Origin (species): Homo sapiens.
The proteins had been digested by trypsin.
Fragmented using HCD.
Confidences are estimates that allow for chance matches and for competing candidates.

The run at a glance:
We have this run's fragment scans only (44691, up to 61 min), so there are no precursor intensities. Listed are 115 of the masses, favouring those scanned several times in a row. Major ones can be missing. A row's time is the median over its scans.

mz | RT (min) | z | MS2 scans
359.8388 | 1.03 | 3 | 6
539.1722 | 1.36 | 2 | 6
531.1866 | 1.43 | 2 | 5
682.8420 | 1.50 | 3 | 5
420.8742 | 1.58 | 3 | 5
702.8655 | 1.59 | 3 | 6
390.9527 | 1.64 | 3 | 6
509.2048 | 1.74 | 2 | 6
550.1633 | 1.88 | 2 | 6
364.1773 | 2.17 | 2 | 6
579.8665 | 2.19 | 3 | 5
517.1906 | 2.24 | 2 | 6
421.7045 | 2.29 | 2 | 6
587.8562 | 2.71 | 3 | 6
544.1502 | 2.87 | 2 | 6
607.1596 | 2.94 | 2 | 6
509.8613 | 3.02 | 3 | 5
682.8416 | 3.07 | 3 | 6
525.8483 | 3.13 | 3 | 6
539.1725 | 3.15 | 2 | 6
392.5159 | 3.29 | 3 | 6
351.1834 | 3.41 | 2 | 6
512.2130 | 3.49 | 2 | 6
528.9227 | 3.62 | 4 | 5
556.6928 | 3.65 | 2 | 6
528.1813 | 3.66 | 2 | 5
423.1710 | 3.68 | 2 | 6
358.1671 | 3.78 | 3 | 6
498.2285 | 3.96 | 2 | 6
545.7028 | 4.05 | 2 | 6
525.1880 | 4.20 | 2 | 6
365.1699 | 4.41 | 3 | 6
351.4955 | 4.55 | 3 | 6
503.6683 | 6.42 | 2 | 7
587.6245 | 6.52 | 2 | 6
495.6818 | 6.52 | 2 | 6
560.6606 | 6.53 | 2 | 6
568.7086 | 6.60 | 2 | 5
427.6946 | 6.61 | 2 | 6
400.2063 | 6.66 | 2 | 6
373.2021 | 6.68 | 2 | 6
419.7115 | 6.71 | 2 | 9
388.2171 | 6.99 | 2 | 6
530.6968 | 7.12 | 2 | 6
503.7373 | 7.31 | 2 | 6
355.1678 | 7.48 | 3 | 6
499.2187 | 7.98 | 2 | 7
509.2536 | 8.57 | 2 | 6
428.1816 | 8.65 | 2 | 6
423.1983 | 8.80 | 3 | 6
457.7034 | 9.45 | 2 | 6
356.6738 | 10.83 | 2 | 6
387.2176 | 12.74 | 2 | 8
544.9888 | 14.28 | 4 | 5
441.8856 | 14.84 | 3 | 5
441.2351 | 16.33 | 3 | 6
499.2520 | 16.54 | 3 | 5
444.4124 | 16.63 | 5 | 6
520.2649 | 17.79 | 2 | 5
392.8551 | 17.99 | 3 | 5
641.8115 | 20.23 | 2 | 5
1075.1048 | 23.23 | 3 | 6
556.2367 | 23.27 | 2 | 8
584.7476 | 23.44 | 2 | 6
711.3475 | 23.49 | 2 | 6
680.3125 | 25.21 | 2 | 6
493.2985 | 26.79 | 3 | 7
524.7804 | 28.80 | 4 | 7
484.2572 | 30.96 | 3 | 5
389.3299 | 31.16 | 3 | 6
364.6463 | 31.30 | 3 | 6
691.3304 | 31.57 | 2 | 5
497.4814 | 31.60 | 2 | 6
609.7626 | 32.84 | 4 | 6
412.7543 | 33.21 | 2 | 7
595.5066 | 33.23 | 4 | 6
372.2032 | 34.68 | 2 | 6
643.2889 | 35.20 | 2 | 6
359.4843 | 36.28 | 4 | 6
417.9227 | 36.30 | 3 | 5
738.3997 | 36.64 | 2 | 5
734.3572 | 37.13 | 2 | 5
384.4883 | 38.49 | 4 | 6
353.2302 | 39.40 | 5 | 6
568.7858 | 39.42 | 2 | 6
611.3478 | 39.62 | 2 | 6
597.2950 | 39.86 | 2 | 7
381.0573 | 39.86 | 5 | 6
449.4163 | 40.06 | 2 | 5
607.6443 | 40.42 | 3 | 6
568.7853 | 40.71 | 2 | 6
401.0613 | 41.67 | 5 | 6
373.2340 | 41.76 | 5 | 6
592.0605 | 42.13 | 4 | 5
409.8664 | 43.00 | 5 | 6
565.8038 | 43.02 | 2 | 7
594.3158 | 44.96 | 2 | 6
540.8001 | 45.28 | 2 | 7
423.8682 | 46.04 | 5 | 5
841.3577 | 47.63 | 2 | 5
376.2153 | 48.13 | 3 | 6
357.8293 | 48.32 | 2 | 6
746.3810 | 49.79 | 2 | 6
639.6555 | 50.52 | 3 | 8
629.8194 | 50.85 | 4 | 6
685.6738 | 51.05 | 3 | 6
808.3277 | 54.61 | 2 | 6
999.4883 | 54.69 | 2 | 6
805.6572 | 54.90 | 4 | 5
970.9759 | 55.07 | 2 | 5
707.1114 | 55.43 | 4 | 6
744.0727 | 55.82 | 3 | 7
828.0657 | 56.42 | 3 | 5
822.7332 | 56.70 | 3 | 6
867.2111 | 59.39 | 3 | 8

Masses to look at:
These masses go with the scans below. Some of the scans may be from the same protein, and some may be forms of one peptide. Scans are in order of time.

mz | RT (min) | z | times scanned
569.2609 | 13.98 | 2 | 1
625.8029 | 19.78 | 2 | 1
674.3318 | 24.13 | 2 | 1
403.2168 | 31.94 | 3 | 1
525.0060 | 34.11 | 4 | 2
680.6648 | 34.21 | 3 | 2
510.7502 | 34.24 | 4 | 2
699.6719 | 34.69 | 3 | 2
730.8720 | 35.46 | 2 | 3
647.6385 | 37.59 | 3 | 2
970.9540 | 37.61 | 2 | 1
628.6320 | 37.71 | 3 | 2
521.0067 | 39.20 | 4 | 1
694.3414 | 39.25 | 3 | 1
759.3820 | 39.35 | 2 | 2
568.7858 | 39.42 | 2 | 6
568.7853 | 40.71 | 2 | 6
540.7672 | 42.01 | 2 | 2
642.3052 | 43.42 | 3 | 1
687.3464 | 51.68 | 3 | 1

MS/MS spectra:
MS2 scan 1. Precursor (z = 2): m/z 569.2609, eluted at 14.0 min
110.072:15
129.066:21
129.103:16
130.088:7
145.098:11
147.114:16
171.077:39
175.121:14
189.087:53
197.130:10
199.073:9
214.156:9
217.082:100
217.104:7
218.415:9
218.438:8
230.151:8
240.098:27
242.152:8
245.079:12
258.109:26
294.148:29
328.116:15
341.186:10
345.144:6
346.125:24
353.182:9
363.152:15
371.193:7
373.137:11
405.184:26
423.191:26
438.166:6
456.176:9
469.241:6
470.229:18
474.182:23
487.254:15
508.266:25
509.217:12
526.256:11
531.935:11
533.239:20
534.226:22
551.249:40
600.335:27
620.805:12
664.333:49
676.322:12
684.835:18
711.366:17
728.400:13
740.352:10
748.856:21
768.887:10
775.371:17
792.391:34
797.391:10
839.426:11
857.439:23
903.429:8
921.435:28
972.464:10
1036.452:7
Interpretation: TDEQIQEM(ox)K
ID confidence: 0.99
Source protein: Adenylosuccinate lyase (ADSL, P30566)
Ions assigned:
y1-H2O: 129.103
y1-NH3: 130.088
y1: 147.114
a2: 189.087
b2-H2O: 199.073
internal QI-CO: 214.156
b2: 217.082
y2-CH4SO: 230.151
internal EQ-H2O: 240.098
internal QI: 242.152
internal DE: 245.079
internal EQ: 258.109
y2: 294.148
b3-H2O: 328.116
b3: 346.125
internal EQI-H2O: 353.182
internal EQI: 371.193
internal DEQ: 373.137
y3-H2O: 405.184
y3: 423.191
b4-H2O: 456.176
b4: 474.182
y4-CH4SO: 487.254
y4-H2O: 533.239
y4-NH3: 534.226
y4: 551.249
y5-CH4SO: 600.335
y5: 664.333
y6-NH3: 775.371
y6: 792.391
y7-CH4SO: 857.439
y7-H2O: 903.429
y7: 921.435
y8-CH4SO: 972.464
y8: 1036.452

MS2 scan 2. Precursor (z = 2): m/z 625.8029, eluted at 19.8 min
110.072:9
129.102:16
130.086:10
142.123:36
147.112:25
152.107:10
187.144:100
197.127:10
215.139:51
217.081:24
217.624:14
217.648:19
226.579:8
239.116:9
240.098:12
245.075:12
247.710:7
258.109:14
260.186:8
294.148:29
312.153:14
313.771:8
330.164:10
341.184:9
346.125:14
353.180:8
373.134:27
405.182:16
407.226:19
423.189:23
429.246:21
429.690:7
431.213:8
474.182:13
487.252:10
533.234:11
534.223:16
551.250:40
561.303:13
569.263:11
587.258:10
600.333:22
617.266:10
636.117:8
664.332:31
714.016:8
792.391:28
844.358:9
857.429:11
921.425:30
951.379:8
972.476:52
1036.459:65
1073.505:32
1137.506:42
Against scan 1, the neutral mass is about 113.08 Da heavier. Recurring here: that scan's y1, y2, y3, y4, y5, y6, y7 and y8. Moved by the same mass: scan 1's b2 to 330.164 (b3 here), b4 to 587.258 (b5 here).
Interpretation: ITDEQIQEM(ox)K
ID confidence: 0.99
Source protein: Adenylosuccinate lyase (ADSL, P30566)
Ions assigned:
y1-H2O: 129.102
y1-NH3: 130.086
y1: 147.112
a2: 187.144
b2-H2O: 197.127
b2: 215.139
internal TD: 217.081
internal EQ-H2O: 240.098
internal DE: 245.075
internal EQ: 258.109
y2: 294.148
b3-H2O: 312.153
b3: 330.164
internal TDE: 346.125
internal DEQ: 373.134
y3-H2O: 405.182
y3: 423.189
internal TDEQ: 474.182
y4-CH4SO: 487.252
y4-H2O: 533.234
y4-NH3: 534.223
y4: 551.250
y9++: 569.263
b5: 587.258
y5-CH4SO: 600.333
y5: 664.332
y6: 792.391
y7-CH4SO: 857.429
y7: 921.425
y8: 1036.459
y9-CH4SO: 1073.505
y9: 1137.506

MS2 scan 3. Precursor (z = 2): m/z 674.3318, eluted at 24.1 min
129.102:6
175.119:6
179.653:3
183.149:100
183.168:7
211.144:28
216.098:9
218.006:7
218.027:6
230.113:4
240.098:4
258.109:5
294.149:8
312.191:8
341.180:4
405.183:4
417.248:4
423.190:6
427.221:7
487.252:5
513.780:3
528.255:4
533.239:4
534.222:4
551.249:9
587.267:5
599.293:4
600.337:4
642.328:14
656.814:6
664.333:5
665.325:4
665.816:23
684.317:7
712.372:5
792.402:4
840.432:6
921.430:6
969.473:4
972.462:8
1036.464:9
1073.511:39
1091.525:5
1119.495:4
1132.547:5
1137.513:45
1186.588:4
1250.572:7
Compared with scan 2, this peptide measures about 97.06 Da heavier. The peaks in common include that scan's y2, y3, y4, y5, y6, y7, y8 and y9. Moved by the same mass: that scan's b2 to 312.191 (b3 here), b3 to 427.221 (b4 here), b5 to 684.317 (b6 here).
Interpretation: PITDEQIQEM(ox)K
ID confidence: 0.99
Source protein: Adenylosuccinate lyase (ADSL, P30566)
Ions assigned:
y1-H2O: 129.102
a2: 183.149
b2: 211.144
internal EQ-CO: 230.113
internal EQ-H2O: 240.098
internal EQ: 258.109
y2: 294.149
b3: 312.191
y3-H2O: 405.183
y3: 423.190
b4: 427.221
y4-CH4SO: 487.252
y4-H2O: 533.239
y4-NH3: 534.222
y4: 551.249
y5-CH4SO: 600.337
precursor-CH4SO++: 642.328
y5: 664.333
precursor-H2O++: 665.325
precursor-NH3++: 665.816
b6: 684.317
y6: 792.402
y7: 921.430
y8-CH4SO: 972.462
y8: 1036.464
y9-CH4SO: 1073.511
y9-H2O: 1119.495
y9: 1137.513
y10-CH4SO: 1186.588
y10: 1250.572

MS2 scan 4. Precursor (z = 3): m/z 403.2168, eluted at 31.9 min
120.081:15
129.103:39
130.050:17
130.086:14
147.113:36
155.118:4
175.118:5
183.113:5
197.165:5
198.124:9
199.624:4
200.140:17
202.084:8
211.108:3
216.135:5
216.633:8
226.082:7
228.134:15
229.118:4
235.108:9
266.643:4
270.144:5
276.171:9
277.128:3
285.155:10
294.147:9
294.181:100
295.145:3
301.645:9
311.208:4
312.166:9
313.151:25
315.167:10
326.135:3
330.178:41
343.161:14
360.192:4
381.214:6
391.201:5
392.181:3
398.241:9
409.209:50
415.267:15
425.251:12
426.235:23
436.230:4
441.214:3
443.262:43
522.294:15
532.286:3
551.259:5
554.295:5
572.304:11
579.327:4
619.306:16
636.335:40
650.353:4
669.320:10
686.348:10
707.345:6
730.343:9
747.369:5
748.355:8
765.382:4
Interpretation: KSNLENIDFK
ID confidence: 0.99
Source protein: Adenylosuccinate lyase (ADSL, P30566)
Ions assigned:
imm. F: 120.081
y1-H2O: 129.103
y1-NH3: 130.086
y1: 147.113
b2-H2O: 198.124
internal NL-CO: 200.140
internal SN: 202.084
b2: 216.135
internal NL: 228.134
internal ID: 229.118
y2-H2O: 276.171
y2: 294.181
b3-H2O: 312.166
b3-NH3: 313.151
internal SNL: 315.167
b3: 330.178
internal NID: 343.161
y3-H2O: 391.201
y3-NH3: 392.181
y3: 409.209
a4: 415.267
b4-H2O: 425.251
b4-NH3: 426.235
b4: 443.262
y4: 522.294
b5-H2O: 554.295
b5: 572.304
y5-NH3: 619.306
y5: 636.335
b6-NH3: 669.320
b6: 686.348
y6-H2O: 747.369
y6-NH3: 748.355
y6: 765.382

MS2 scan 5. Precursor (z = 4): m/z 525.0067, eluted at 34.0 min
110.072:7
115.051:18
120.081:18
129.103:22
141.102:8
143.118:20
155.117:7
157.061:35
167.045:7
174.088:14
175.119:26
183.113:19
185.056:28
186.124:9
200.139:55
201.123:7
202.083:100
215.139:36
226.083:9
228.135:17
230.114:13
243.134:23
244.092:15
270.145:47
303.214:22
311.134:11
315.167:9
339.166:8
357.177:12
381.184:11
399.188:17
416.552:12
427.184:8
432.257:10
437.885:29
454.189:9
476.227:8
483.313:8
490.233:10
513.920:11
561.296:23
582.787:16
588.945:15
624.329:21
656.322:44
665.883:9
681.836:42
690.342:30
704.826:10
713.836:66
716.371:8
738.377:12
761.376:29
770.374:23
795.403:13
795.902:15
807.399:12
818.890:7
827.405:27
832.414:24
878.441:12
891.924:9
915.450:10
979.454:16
Interpretation: SNLENIDFK(cam)M(ox)AAEEEKR
ID confidence: 0.90
Source protein: Adenylosuccinate lyase (ADSL, P30566)
Ions assigned:
imm. F: 120.081
a2: 174.088
y1: 175.119
b2-NH3: 185.056
internal NL-CO: 200.139
b2: 202.083
internal LE-CO: 215.139
internal EN-H2O: 226.083
internal NL: 228.135
internal LE: 243.134
internal EN: 244.092
y2: 303.214
b3: 315.167
internal NLE-H2O: 339.166
internal NLE: 357.177
b4-NH3: 427.184
y3: 432.257
y10+++: 437.885
y11+++: 476.227
y8++: 490.233
y12+++: 513.920
y4: 561.296
y9++: 582.787
y10++: 656.322
y11-CH4SO++: 681.836
y5: 690.342
y11-H2O++: 704.826
y11++: 713.836
y12-CH4SO++: 738.377
y6: 761.376
y12++: 770.374
y13-CH4SO++: 795.403
y13-CH4SO++ M+1: 795.902
y13-NH3++: 818.890
y13++: 827.405
y7: 832.414
y14++: 891.924
y8-CH4SO: 915.450
y8: 979.454

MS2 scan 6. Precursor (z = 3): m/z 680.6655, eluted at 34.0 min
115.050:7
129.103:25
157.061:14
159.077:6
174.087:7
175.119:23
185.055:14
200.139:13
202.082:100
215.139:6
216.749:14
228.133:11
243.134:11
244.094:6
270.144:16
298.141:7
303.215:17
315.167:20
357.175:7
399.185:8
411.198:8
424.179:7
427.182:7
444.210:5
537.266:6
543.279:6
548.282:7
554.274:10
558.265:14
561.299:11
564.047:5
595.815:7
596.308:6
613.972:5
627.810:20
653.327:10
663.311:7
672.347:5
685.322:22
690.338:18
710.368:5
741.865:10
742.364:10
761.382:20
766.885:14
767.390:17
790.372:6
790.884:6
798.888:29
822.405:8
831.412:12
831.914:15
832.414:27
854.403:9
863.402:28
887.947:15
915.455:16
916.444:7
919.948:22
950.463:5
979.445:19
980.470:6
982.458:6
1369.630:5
Relative to scan 5, the neutral mass is about 57.02 Da lighter. Shared peaks include scan 5's b3, y1, y2, y4, y5, y6, y7 and y8. Moved by the same mass, divided by the ion's charge: that scan's y9++ to 554.274, y10++ to 627.810, y11++ to 685.322, y12++ to 741.865, y13++ to 798.888.
Interpretation: SNLENIDFKM(ox)AAEEEKR
ID confidence: 0.99
Source protein: Adenylosuccinate lyase (ADSL, P30566)
Ions assigned:
a2: 174.087
y1: 175.119
b2-NH3: 185.055
internal NL-CO: 200.139
b2: 202.082
internal LE-CO: 215.139
internal NL: 228.133
internal LE: 243.134
internal EN: 244.094
b3-NH3: 298.141
y2: 303.215
b3: 315.167
internal NLE: 357.175
b4-NH3: 427.182
b4: 444.210
y4-H2O: 543.279
y9++: 554.274
y4: 561.299
y10-CH4SO++: 595.815
y10++: 627.810
b6-H2O: 653.327
y11++: 685.322
y5: 690.338
y12++: 741.865
y12++ M+1: 742.364
y6: 761.382
y13-CH4SO++: 766.885
y13-CH4SO++ M+1: 767.390
y13-NH3++: 790.372
y13++: 798.888
y14-CH4SO++: 831.412
y14-CH4SO++ M+1: 831.914
y7: 832.414
y14-H2O++: 854.403
y14++: 863.402
y15-CH4SO++: 887.947
y8-CH4SO: 915.455
y15++: 919.948
y8: 979.445
y11: 1369.630

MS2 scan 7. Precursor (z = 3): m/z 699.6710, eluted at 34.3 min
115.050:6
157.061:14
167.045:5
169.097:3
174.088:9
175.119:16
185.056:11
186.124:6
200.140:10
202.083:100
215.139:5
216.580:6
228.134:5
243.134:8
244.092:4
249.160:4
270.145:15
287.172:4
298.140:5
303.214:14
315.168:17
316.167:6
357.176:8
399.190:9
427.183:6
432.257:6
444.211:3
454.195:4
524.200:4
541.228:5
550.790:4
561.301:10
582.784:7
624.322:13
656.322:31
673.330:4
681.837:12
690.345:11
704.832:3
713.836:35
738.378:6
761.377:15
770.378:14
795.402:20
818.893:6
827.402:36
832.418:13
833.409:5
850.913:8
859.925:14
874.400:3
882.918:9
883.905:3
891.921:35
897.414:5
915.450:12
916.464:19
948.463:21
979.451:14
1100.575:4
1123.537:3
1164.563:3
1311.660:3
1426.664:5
Same neutral mass as scan 5, at another charge and at about the same time. The peaks in common include that scan's y7, y8, y9++, y10++, y11++, y12++, y13++ and y14++.
Interpretation: SNLENIDFK(cam)M(ox)AAEEEKR
ID confidence: 0.90
Source protein: Adenylosuccinate lyase (ADSL, P30566)
Ions assigned:
a2: 174.088
y1: 175.119
b2-NH3: 185.056
internal NL-CO: 200.140
b2: 202.083
internal LE-CO: 215.139
internal NL: 228.134
internal LE: 243.134
internal EN: 244.092
a3: 287.172
b3-NH3: 298.140
y2: 303.214
b3: 315.168
internal NLE: 357.176
b4-NH3: 427.183
y3: 432.257
b4: 444.211
b5-NH3: 541.228
y9-CH4SO++: 550.790
y4: 561.301
y9++: 582.784
y10-CH4SO++: 624.322
y10++: 656.322
y11-CH4SO++: 681.837
y5: 690.345
y11-H2O++: 704.832
y11++: 713.836
y12-CH4SO++: 738.378
y6: 761.377
y12++: 770.378
y13-CH4SO++: 795.402
y13-NH3++: 818.893
y13++: 827.402
y7: 832.418
y14-CH4SO++: 859.925
y14-H2O++: 882.918
y14++: 891.921
y8-CH4SO: 915.450
y15-CH4SO++: 916.464
y15++: 948.463
y8: 979.451
y9-CH4SO: 1100.575
y9: 1164.563
y11: 1426.664

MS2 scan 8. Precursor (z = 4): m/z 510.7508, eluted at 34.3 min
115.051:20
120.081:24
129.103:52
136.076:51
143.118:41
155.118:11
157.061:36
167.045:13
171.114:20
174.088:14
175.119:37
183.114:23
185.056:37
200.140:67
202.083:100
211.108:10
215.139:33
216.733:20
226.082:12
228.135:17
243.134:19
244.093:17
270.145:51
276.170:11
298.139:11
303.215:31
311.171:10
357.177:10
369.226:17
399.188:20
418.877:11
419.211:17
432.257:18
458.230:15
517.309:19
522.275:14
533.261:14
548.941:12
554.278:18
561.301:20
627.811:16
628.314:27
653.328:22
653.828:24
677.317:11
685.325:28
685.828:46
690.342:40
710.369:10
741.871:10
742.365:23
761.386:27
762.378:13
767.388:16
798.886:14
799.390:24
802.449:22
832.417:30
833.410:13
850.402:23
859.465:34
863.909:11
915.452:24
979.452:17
The same neutral mass as scan 6, at another charge and at about the same time. Shared peaks include scan 6's y6, y7, y8, y9++, y10++, y11++, y12++ and y13++.
Interpretation: SNLENIDFKM(ox)AAEEEKR
ID confidence: 0.99
Source protein: Adenylosuccinate lyase (ADSL, P30566)
Ions assigned:
imm. F: 120.081
a2: 174.088
y1: 175.119
b2-NH3: 185.056
b2: 202.083
b3-NH3: 298.139
y2: 303.215
internal NLE: 357.177
y10+++: 418.877
y3: 432.257
y9-CH4SO++: 522.275
y9++: 554.278
y4: 561.301
y10++: 627.811
b6-H2O: 653.328
y11++: 685.325
y11++ M+1: 685.828
y5: 690.342
y12++: 741.871
y6: 761.386
y13++: 798.886
y13++ M+1: 799.390
y7: 832.417
y8-CH4SO: 915.452
y8: 979.452

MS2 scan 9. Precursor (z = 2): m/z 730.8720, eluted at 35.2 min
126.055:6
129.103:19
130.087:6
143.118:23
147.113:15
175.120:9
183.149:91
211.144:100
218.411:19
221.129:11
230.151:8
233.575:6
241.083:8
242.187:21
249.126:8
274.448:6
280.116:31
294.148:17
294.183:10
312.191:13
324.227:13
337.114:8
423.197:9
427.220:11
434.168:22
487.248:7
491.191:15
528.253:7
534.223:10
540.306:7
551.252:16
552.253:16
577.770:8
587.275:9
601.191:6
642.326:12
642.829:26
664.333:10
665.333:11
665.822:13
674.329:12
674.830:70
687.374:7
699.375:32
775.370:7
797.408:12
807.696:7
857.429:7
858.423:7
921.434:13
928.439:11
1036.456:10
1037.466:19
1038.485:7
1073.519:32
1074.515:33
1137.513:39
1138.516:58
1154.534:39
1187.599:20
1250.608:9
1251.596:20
Relative to scan 3, the neutral mass is about 113.08 Da heavier. The peaks in common include scan 3's y2, y3, y4, y5, y7, y8 and y9. Shifted by that mass: scan 3's b2 to 324.227 (b3 here), b4 to 540.306 (b5 here), b6 to 797.408 (b7 here).
Interpretation: LPITDEQIQEM(ox)K
ID confidence: 0.99
Source protein: Adenylosuccinate lyase (ADSL, P30566)
Ions assigned:
y1-H2O: 129.103
y1-NH3: 130.087
y1: 147.113
a2: 183.149
b2: 211.144
y2-CH4SO: 230.151
y2: 294.148
internal PIT-H2O: 294.183
internal PIT: 312.191
b3: 324.227
y3: 423.197
internal PITD: 427.220
y4-NH3: 534.223
b5: 540.306
y4: 551.252
y11-CH4SO++: 642.326
y5: 664.333
y11-H2O++: 665.333
y11-NH3++: 665.822
y11++: 674.329
y6-NH3: 775.370
b7: 797.408
y7: 921.434
y8: 1036.456
y9-CH4SO: 1073.519
y9-CH4SO M+1: 1074.515
y9: 1137.513
y10: 1250.608

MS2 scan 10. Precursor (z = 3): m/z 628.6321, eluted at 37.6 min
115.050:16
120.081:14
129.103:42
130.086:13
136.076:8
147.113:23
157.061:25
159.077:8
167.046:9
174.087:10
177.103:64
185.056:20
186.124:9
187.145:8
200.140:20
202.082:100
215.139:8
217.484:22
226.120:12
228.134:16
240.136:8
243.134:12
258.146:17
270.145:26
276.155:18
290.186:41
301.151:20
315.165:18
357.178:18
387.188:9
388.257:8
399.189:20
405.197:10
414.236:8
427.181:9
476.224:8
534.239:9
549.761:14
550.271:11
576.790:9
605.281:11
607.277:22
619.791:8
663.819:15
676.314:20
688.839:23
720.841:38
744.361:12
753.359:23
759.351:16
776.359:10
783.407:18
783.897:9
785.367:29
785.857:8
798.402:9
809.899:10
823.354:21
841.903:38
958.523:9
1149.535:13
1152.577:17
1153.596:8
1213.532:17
Compared with scan 8, the neutral mass is about 156.10 Da lighter. The peaks in common include scan 8's b2. Moved by the same mass: scan 8's y2 to 147.113 (y1 here), y3 to 276.155 (y2 here), y4 to 405.197 (y3 here), y5 to 534.239 (y4 here), y6 to 605.281 (y5 here).
Interpretation: SNLENIDFKM(ox)AAEEEK
ID confidence: 0.99
Source protein: Adenylosuccinate lyase (ADSL, P30566)
Ions assigned:
imm. F: 120.081
y1-H2O: 129.103
y1-NH3: 130.086
y1: 147.113
a2: 174.087
b2-NH3: 185.056
internal NL-CO: 200.140
b2: 202.082
internal LE-CO: 215.139
internal NL: 228.134
internal LE: 243.134
y2-H2O: 258.146
y2: 276.155
b3: 315.165
internal NLE: 357.178
y3-H2O: 387.188
y3: 405.197
b4-NH3: 427.181
y8++: 476.224
y4: 534.239
y9++: 549.761
y5: 605.281
y10++: 607.277
y11++: 663.819
y6: 676.314
y12-CH4SO++: 688.839
y12++: 720.841
y13-CH4SO++: 753.359
y7-CH4SO: 759.351
y13-H2O++: 776.359
y13++: 785.367
y14-CH4SO++: 809.899
y7: 823.354
y14++: 841.903
y10: 1213.532

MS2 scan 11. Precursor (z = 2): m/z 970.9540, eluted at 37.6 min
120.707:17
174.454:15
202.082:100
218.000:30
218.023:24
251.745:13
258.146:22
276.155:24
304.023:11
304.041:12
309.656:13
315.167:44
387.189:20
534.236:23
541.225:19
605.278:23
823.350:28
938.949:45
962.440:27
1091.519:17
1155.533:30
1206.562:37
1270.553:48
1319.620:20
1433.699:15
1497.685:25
Relative to scan 10, the neutral mass is about 57.02 Da heavier. Shared peaks include scan 10's b2, b3, y2, y4, y5 and y7. Shifted by that mass: that scan's y10 to 1270.553.
Interpretation: SNLENIDFK(cam)M(ox)AAEEEK
ID confidence: 0.70
Source protein: Adenylosuccinate lyase (ADSL, P30566), if the peptide is right
Ions assigned:
b2: 202.082
y2-H2O: 258.146
y2: 276.155
b3: 315.167
y3-H2O: 387.189
y4: 534.236
b5-NH3: 541.225
y5: 605.278
y7: 823.350
precursor-CH4SO++: 938.949
precursor-NH3++: 962.440
y9: 1155.533
y10-CH4SO: 1206.562
y10: 1270.553
y12: 1497.685

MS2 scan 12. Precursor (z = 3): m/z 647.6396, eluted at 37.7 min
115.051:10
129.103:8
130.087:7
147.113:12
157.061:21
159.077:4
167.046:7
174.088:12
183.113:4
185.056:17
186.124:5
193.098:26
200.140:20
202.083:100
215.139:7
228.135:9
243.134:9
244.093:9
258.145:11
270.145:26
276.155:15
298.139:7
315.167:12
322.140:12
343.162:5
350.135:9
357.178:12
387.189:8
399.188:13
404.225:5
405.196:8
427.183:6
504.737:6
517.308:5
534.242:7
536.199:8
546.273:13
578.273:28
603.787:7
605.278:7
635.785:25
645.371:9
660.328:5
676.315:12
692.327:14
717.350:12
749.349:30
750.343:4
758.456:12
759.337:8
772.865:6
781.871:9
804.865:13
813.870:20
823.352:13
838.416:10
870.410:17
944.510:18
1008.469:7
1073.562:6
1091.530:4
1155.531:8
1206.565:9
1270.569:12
Against scan 10, the neutral mass is about 57.02 Da heavier. Shared peaks include that scan's b3, y1, y2, y3, y4, y5, y6 and y7. Shifted by that mass, divided by the ion's charge: scan 10's y8++ to 504.737, y9++ to 578.273, y10 to 1270.569, y10++ to 635.785, y11++ to 692.327.
Interpretation: SNLENIDFK(cam)M(ox)AAEEEK
ID confidence: 0.75
Source protein: Adenylosuccinate lyase (ADSL, P30566), if the peptide is right
Ions assigned:
y1-H2O: 129.103
y1-NH3: 130.087
y1: 147.113
a2: 174.088
b2-NH3: 185.056
internal NL-CO: 200.140
b2: 202.083
internal LE-CO: 215.139
internal NL: 228.135
internal LE: 243.134
internal EN: 244.093
y2-H2O: 258.145
y2: 276.155
b3-NH3: 298.139
b3: 315.167
internal NID: 343.162
internal NLE: 357.178
y3-H2O: 387.189
y3: 405.196
b4-NH3: 427.183
y8++: 504.737
y4: 534.242
y9-CH4SO++: 546.273
y9++: 578.273
y10-CH4SO++: 603.787
y5: 605.278
y10++: 635.785
y11-CH4SO++: 660.328
y6: 676.315
y11++: 692.327
y12-CH4SO++: 717.350
y12++: 749.349
y13-CH4SO++: 781.871
y13-H2O++: 804.865
y13++: 813.870
y7: 823.352
y14-CH4SO++: 838.416
y14++: 870.410
y8: 1008.469
y9: 1155.531
y10-CH4SO: 1206.565
y10: 1270.569

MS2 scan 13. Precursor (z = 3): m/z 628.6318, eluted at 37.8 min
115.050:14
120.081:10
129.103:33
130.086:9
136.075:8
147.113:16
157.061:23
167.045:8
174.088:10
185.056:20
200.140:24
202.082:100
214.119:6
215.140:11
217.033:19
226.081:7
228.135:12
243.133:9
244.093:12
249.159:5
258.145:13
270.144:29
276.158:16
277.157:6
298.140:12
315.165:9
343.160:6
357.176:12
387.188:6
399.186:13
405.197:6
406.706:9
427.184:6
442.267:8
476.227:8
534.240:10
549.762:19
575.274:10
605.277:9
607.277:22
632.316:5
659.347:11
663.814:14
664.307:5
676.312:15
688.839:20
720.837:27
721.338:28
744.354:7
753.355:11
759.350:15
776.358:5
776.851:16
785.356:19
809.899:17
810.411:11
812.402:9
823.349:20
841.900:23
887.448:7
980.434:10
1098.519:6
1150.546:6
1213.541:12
The same precursor as scan 10 and at about the same time. Recurring here: scan 10's y8++, y9++, y10, y10++, y11++, y12++, y13++ and y14++.
Interpretation: SNLENIDFKM(ox)AAEEEK
ID confidence: 0.99
Source protein: Adenylosuccinate lyase (ADSL, P30566)
Ions assigned:
imm. F: 120.081
y1-H2O: 129.103
y1-NH3: 130.086
y1: 147.113
a2: 174.088
b2-NH3: 185.056
internal NL-CO: 200.140
b2: 202.082
internal LE-CO: 215.140
internal EN-H2O: 226.081
internal NL: 228.135
internal LE: 243.133
internal EN: 244.093
y2-H2O: 258.145
y2: 276.158
b3-NH3: 298.140
b3: 315.165
internal NID: 343.160
internal NLE: 357.176
y3-H2O: 387.188
y3: 405.197
b4-NH3: 427.184
y8++: 476.227
y4: 534.240
y9++: 549.762
y10-CH4SO++: 575.274
y5: 605.277
y10++: 607.277
y11++: 663.814
y6: 676.312
y12-CH4SO++: 688.839
y12++: 720.837
y12++ M+1: 721.338
y13-CH4SO++: 753.355
y7-CH4SO: 759.350
y13-H2O++: 776.358
y13-NH3++: 776.851
y13++: 785.356
y14-CH4SO++: 809.899
y7: 823.349
y14++: 841.900
y8-CH4SO: 887.448
y9: 1098.519
y10: 1213.541

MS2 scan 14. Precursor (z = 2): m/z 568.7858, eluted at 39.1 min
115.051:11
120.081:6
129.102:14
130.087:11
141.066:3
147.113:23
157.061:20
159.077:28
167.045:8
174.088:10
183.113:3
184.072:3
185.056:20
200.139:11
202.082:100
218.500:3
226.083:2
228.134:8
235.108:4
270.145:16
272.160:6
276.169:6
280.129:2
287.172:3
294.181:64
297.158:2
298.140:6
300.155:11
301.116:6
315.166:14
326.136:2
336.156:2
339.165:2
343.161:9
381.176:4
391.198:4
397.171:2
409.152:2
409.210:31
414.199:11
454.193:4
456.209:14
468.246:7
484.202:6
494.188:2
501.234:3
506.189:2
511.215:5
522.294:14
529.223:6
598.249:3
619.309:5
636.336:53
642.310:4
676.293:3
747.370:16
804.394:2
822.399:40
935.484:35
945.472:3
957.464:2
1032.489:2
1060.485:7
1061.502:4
Against scan 4, the neutral mass is about 71.07 Da lighter. The peaks in common include that scan's y1, y2, y3, y4 and y5. Shifted by that mass: scan 4's b5 to 501.234 (b4 here).
Interpretation: SNLE(cam)NIDFK
ID confidence: 0.90
Source protein: Adenylosuccinate lyase (ADSL, P30566)
Ions assigned:
imm. F: 120.081
y1-H2O: 129.102
y1-NH3: 130.087
y1: 147.113
a2: 174.088
b2-H2O: 184.072
b2-NH3: 185.056
internal NL-CO: 200.139
b2: 202.082
internal NL: 228.134
internal LE(cam)-CO: 272.160
y2-H2O: 276.169
a3: 287.172
y2: 294.181
b3-H2O: 297.158
b3-NH3: 298.140
internal LE(cam): 300.155
internal E(cam)N: 301.116
b3: 315.166
internal NID: 343.161
y3-H2O: 391.198
y3: 409.210
internal NLE(cam): 414.199
y7++: 468.246
b4-NH3: 484.202
b4: 501.234
y4: 522.294
internal E(cam)NID: 529.223
b5-NH3: 598.249
y5-NH3: 619.309
y5: 636.336
y6-H2O: 804.394
y6: 822.399
y7: 935.484

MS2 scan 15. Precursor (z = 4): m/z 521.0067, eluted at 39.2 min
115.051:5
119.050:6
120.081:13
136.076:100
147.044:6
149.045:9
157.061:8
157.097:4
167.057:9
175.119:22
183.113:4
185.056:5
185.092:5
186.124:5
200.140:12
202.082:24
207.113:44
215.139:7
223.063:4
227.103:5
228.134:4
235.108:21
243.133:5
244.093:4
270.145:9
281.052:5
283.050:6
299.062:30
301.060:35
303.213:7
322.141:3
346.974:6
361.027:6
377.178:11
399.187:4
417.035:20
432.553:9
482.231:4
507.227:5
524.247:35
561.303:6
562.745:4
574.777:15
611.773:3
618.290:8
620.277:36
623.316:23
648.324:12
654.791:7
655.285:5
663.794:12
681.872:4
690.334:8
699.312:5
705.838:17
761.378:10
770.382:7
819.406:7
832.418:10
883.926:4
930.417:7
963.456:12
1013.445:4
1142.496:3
Against scan 7, this peptide measures about 15.99 Da lighter. Recurring here: that scan's b2, y1, y2, y4, y5, y6 and y7. Moved by the same mass, divided by the ion's charge: that scan's y8 to 963.456, y10++ to 648.324, y11++ to 705.838, y13++ to 819.406, y14++ to 883.926.
Interpretation: SNLENIDFK(cam)MAAEEEKR
ID confidence: 0.70
Source protein: Adenylosuccinate lyase (ADSL, P30566), if the peptide is right
Ions assigned:
imm. F: 120.081
y1: 175.119
b2-NH3: 185.056
b2: 202.082
y2: 303.213
y10+++: 432.553
y8++: 482.231
y4: 561.303
y10++: 648.324
y5: 690.334
y11++: 705.838
y6: 761.378
y13++: 819.406
y7: 832.418
y14++: 883.926
y8: 963.456

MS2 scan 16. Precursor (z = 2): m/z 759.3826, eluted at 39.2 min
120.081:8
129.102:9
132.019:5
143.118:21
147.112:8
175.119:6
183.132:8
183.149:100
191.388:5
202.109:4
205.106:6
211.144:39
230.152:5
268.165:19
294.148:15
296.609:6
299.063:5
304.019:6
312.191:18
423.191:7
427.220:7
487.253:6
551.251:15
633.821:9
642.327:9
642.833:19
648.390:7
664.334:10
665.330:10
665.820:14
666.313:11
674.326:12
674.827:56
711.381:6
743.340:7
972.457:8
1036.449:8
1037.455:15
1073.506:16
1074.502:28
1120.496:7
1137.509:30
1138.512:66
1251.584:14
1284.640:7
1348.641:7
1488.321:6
Against scan 9, the neutral mass is about 57.02 Da heavier. Recurring here: that scan's y1, y2, y3, y4, y5, y9 and y11++. Shifted by that mass: that scan's b2 to 268.165 (b3 here).
Interpretation: GLPITDEQIQEM(ox)K
ID confidence: 0.99
Source protein: Adenylosuccinate lyase (ADSL, P30566)
Ions assigned:
y1-H2O: 129.102
a2: 143.118
y1: 147.112
y2-CH4SO: 230.152
b3: 268.165
y2: 294.148
internal PIT: 312.191
y3: 423.191
internal PITD: 427.220
y4-CH4SO: 487.253
y4: 551.251
y11-CH4SO++: 642.327
y5: 664.334
y11-NH3++: 665.820
y11++: 674.326
y8-CH4SO: 972.457
y9-CH4SO: 1073.506
y9: 1137.509

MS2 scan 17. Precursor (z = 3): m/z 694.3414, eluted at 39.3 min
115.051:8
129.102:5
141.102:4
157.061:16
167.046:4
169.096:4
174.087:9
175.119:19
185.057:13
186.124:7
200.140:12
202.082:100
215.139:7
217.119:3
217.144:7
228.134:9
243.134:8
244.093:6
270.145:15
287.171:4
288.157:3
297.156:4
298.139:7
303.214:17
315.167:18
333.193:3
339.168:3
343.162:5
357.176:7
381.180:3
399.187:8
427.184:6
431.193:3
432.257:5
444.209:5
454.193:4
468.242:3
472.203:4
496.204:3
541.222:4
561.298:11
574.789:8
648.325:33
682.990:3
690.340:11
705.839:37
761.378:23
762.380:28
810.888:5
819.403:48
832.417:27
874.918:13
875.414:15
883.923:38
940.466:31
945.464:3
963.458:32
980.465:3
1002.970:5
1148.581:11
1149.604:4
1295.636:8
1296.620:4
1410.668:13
Compared with scan 7, this peptide measures about 15.99 Da lighter. Recurring here: that scan's b4, y1, y2, y3, y4, y5, y6 and y7. Shifted by that mass, divided by the ion's charge: scan 7's y8 to 963.458, y9 to 1148.581, y9++ to 574.789, y10++ to 648.325, y11 to 1410.668.
Interpretation: SNLENIDFK(cam)MAAEEEKR
ID confidence: 0.90
Source protein: Adenylosuccinate lyase (ADSL, P30566)
Ions assigned:
a2: 174.087
y1: 175.119
b2-NH3: 185.057
internal NL-CO: 200.140
b2: 202.082
internal LE-CO: 215.139
internal NL: 228.134
internal LE: 243.134
internal EN: 244.093
a3: 287.171
b3-H2O: 297.156
b3-NH3: 298.139
y2: 303.214
b3: 315.167
internal FK(cam): 333.193
internal NLE-H2O: 339.168
internal NID: 343.162
internal NLE: 357.176
b4-NH3: 427.184
y3: 432.257
b4: 444.209
internal ENID: 472.203
b5-NH3: 541.222
y4: 561.298
y9++: 574.789
y10++: 648.325
y5: 690.340
y11++: 705.839
y6: 761.378
y12++: 762.380
y13-NH3++: 810.888
y13++: 819.403
y7: 832.417
y14-H2O++: 874.918
y14-NH3++: 875.414
y14++: 883.923
y15++: 940.466
y8: 963.458
y9: 1148.581
y10: 1295.636
y11: 1410.668

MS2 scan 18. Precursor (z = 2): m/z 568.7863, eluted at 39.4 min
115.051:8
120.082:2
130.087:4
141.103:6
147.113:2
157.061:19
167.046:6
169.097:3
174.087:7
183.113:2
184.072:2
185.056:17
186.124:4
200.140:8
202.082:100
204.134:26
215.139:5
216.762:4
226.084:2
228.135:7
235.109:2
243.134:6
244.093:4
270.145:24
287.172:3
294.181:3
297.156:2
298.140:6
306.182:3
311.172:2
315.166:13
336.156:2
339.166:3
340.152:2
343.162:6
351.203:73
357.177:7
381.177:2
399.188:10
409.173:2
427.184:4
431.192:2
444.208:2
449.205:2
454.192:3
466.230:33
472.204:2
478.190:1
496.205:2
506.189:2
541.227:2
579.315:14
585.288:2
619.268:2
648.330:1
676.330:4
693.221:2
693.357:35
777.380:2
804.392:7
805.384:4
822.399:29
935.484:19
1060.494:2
Same precursor as scan 14 and at about the same time. A modification may sit on another residue here, which would move the fragments between the two sites. Recurring here: that scan's b2, b3, y6 and y7.
Interpretation: SNLENIDFK(cam)
ID confidence: 0.65
Runners-up: SNLENID(cam)FK - 0.05
Source protein: Adenylosuccinate lyase (ADSL, P30566), if the peptide is right
Ions assigned (top candidate):
imm. F: 120.082
a2: 174.087
b2-H2O: 184.072
b2-NH3: 185.056
y1-H2O: 186.124
internal NL-CO: 200.140
b2: 202.082
y1: 204.134
internal LE-CO: 215.139
internal EN-H2O: 226.084
internal NL: 228.135
internal LE: 243.134
internal EN: 244.093
a3: 287.172
b3-H2O: 297.156
b3-NH3: 298.140
b3: 315.166
internal NLE-H2O: 339.166
internal NID: 343.162
y2: 351.203
internal NLE: 357.177
b4-NH3: 427.184
b4: 444.208
y3-NH3: 449.205
y3: 466.230
internal ENID: 472.204
b5-NH3: 541.227
y4: 579.315
y5-NH3: 676.330
y5: 693.357
y6-H2O: 804.392
y6: 822.399
y7: 935.484

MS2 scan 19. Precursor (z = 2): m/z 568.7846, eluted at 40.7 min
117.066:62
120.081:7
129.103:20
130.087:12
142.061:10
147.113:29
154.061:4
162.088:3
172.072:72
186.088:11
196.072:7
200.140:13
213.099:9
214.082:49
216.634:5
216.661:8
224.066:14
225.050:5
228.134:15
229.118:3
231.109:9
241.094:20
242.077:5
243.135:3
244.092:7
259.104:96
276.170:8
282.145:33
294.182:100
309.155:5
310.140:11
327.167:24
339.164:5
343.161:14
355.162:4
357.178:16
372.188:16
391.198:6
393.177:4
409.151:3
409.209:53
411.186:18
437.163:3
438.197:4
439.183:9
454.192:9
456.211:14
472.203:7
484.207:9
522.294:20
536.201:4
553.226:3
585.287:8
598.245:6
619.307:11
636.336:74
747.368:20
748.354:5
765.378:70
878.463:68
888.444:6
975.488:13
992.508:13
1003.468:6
Same precursor as scan 14, but 2 min later. A modification may sit on another residue here, which would move the fragments between the two sites. Recurring here: scan 14's y1, y2, y3, y4 and y5.
Interpretation: (cam)-SNLENIDFK
ID confidence: 0.80
Source protein: Adenylosuccinate lyase (ADSL, P30566), if the peptide is right
Ions assigned:
a1: 117.066
imm. F: 120.081
y1-H2O: 129.103
y1-NH3: 130.087
y1: 147.113
internal NL-CO: 200.140
internal NL: 228.134
internal ID: 229.118
a2: 231.109
b2-H2O: 241.094
b2-NH3: 242.077
internal LE: 243.135
internal EN: 244.092
b2: 259.104
y2-H2O: 276.170
y2: 294.182
internal NLE-H2O: 339.164
internal NID: 343.161
b3-NH3: 355.162
internal NLE: 357.178
b3: 372.188
y3-H2O: 391.198
y3: 409.209
internal ENID: 472.203
b4-NH3: 484.207
y4: 522.294
b5-NH3: 598.245
y5-NH3: 619.307
y5: 636.336
y6-H2O: 747.368
y6-NH3: 748.354
y6: 765.378
y7: 878.463
y8-NH3: 975.488
y8: 992.508

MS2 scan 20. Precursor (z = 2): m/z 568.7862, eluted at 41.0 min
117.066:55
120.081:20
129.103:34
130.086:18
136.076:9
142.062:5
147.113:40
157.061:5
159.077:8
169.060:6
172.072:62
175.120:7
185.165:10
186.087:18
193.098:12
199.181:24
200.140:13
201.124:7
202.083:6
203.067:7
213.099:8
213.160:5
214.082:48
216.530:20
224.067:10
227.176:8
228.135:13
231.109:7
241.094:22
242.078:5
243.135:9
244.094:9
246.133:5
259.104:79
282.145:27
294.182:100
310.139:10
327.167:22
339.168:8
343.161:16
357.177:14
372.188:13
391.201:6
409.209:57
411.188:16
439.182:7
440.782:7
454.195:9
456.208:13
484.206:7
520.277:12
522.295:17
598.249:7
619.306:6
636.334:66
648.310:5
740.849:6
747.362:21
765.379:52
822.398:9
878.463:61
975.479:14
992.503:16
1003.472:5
The same precursor as scan 14, but 2 min later. A modification may sit on another residue here, which would move the fragments between the two sites. Shared peaks include scan 14's y1, y2, y3, y4 and y5.
Interpretation: (cam)-SNLENIDFK
ID confidence: 0.85
Source protein: Adenylosuccinate lyase (ADSL, P30566)
Ions assigned:
a1: 117.066
imm. F: 120.081
y1-H2O: 129.103
y1-NH3: 130.086
y1: 147.113
internal NL-CO: 200.140
internal NL: 228.135
a2: 231.109
b2-H2O: 241.094
b2-NH3: 242.078
internal LE: 243.135
internal EN: 244.094
b2: 259.104
y2: 294.182
internal NLE-H2O: 339.168
internal NID: 343.161
internal NLE: 357.177
b3: 372.188
y3-H2O: 391.201
y3: 409.209
b4-NH3: 484.206
y4: 522.295
b5-NH3: 598.249
y5-NH3: 619.306
y5: 636.334
y6-H2O: 747.362
y6: 765.379
y7: 878.463
y8-NH3: 975.479
y8: 992.503

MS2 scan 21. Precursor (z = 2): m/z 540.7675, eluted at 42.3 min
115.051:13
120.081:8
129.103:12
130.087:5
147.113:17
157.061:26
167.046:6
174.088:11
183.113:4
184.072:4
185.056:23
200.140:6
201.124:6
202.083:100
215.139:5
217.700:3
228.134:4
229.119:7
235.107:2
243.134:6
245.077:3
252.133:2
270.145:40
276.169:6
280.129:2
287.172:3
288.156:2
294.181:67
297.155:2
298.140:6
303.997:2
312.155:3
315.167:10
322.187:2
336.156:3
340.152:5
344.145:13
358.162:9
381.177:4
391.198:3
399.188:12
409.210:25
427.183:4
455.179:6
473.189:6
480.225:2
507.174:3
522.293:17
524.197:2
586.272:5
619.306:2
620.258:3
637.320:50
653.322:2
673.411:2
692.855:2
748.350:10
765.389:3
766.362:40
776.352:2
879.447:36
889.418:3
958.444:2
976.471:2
Relative to scan 14, this peptide measures about 56.04 Da lighter. The peaks in common include that scan's b2, b3, y1, y2, y3 and y4. Shifted by that mass: that scan's y6 to 766.362, y7 to 879.447.
Interpretation: SNLEN(deam)IDFK
ID confidence: 0.99
Source protein: Adenylosuccinate lyase (ADSL, P30566)
Ions assigned:
imm. F: 120.081
y1-H2O: 129.103
y1-NH3: 130.087
y1: 147.113
a2: 174.088
b2-H2O: 184.072
b2-NH3: 185.056
internal NL-CO: 200.140
internal N(deam)I-CO: 201.124
b2: 202.083
internal LE-CO: 215.139
internal NL: 228.134
internal N(deam)I: 229.119
internal LE: 243.134
internal EN(deam): 245.077
y2-H2O: 276.169
a3: 287.172
y2: 294.181
b3-H2O: 297.155
b3-NH3: 298.140
b3: 315.167
internal LEN(deam)-H2O: 340.152
internal N(deam)ID: 344.145
internal LEN(deam): 358.162
y3-H2O: 391.198
y3: 409.210
b4-NH3: 427.183
internal EN(deam)ID: 473.189
y4: 522.293
y5-H2O: 619.306
y5: 637.320
y6-H2O: 748.350
y6: 766.362
y7: 879.447
y8-NH3: 976.471

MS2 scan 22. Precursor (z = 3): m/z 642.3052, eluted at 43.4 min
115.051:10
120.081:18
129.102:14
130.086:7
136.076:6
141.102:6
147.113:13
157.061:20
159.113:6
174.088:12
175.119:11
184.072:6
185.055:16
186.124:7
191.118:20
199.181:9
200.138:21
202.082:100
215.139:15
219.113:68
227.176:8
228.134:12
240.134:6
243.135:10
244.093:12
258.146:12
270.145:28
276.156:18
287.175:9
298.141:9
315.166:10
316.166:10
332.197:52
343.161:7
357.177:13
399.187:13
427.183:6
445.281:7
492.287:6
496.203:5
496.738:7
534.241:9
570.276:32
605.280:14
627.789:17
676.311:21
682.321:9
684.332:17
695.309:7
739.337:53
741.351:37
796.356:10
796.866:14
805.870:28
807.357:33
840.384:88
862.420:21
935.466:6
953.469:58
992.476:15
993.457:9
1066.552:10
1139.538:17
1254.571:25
Against scan 10, the neutral mass is about 41.02 Da heavier. Recurring here: scan 10's b2, b3, y1, y2, y4, y5 and y6. Shifted by that mass, divided by the ion's charge: scan 10's y8++ to 496.738, y9++ to 570.276, y10 to 1254.571, y10++ to 627.789, y11++ to 684.332.
Interpretation: SNLENIDFK(cam)MAAEEEK
ID confidence: 0.90
Source protein: Adenylosuccinate lyase (ADSL, P30566)
Ions assigned:
imm. F: 120.081
y1-H2O: 129.102
y1-NH3: 130.086
y1: 147.113
a2: 174.088
b2-H2O: 184.072
b2-NH3: 185.055
internal NL-CO: 200.138
b2: 202.082
internal LE-CO: 215.139
internal NL: 228.134
internal LE: 243.135
internal EN: 244.093
y2-H2O: 258.146
y2: 276.156
a3: 287.175
b3-NH3: 298.141
b3: 315.166
internal NID: 343.161
internal NLE: 357.177
b4-NH3: 427.183
y8++: 496.738
y4: 534.241
y9++: 570.276
y5: 605.280
y10++: 627.789
y6: 676.311
y11++: 684.332
y12++: 741.351
y13-H2O++: 796.866
y13++: 805.870
y7: 807.357
y14++: 862.420
y8: 992.476
y9: 1139.538
y10: 1254.571

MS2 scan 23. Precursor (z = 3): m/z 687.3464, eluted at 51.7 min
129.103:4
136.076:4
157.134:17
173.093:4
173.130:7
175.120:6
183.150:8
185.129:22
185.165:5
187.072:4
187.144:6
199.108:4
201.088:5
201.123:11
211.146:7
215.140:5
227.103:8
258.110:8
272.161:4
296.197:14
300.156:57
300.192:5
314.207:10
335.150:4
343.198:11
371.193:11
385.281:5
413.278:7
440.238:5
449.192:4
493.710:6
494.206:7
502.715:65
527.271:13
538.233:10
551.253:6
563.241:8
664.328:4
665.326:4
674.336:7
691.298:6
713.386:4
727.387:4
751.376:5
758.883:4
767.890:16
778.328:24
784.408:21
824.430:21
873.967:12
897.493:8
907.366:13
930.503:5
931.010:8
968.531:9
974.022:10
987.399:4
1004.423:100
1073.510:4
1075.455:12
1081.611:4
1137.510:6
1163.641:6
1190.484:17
Interpretation: AEQTLGLPITDEQIQEM(ox)K
ID confidence: 0.45
Source protein: Adenylosuccinate lyase (ADSL, P30566), if the peptide is right
Ions assigned:
y1-H2O: 129.103
a2: 173.093
b2: 201.088
y4: 551.253
y5: 664.328
y11-H2O++: 665.326
y11++: 674.336
b7: 713.386
y9-CH4SO: 1073.510
y9: 1137.510

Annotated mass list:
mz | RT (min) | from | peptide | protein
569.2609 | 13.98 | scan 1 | TDEQIQEM(ox)K | ADSL
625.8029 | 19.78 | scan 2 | ITDEQIQEM(ox)K | ADSL
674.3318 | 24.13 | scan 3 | PITDEQIQEM(ox)K | ADSL
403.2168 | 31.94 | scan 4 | KSNLENIDFK | ADSL
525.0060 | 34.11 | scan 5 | SNLENIDFK(cam)M(ox)AAEEEKR | ADSL
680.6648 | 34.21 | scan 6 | SNLENIDFKM(ox)AAEEEKR | ADSL
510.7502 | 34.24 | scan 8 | SNLENIDFKM(ox)AAEEEKR | ADSL
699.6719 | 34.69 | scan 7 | SNLENIDFK(cam)M(ox)AAEEEKR | ADSL
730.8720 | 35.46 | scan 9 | LPITDEQIQEM(ox)K | ADSL
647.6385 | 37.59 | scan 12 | SNLENIDFK(cam)M(ox)AAEEEK (uncertain) | ADSL, if the peptide is right
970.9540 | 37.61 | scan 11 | SNLENIDFK(cam)M(ox)AAEEEK (uncertain) | ADSL, if the peptide is right
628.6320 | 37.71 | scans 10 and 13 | SNLENIDFKM(ox)AAEEEK | ADSL
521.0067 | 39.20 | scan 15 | SNLENIDFK(cam)MAAEEEKR (uncertain) | ADSL, if the peptide is right
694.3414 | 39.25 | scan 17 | SNLENIDFK(cam)MAAEEEKR | ADSL
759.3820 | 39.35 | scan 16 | GLPITDEQIQEM(ox)K | ADSL
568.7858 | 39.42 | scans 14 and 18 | SNLE(cam)NIDFK | ADSL
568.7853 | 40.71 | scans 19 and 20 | (cam)-SNLENIDFK | ADSL
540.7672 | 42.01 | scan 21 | SNLEN(deam)IDFK | ADSL
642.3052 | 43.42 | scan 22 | SNLENIDFK(cam)MAAEEEK | ADSL
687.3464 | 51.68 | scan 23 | AEQTLGLPITDEQIQEM(ox)K (only a guess) | ADSL, if the peptide is right

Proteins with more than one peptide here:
- Scans 1, 2, 3, 4, 5, 6, 7, 8, 9, 10, 13, 14, 16, 17, 20, 21 and 22: 9 peptides of Adenylosuccinate lyase (ADSL, P30566). These scans cover residues 54-83 of its 484 residues. Scans 11, 12, 15, 18, 19 and 23 may belong here too.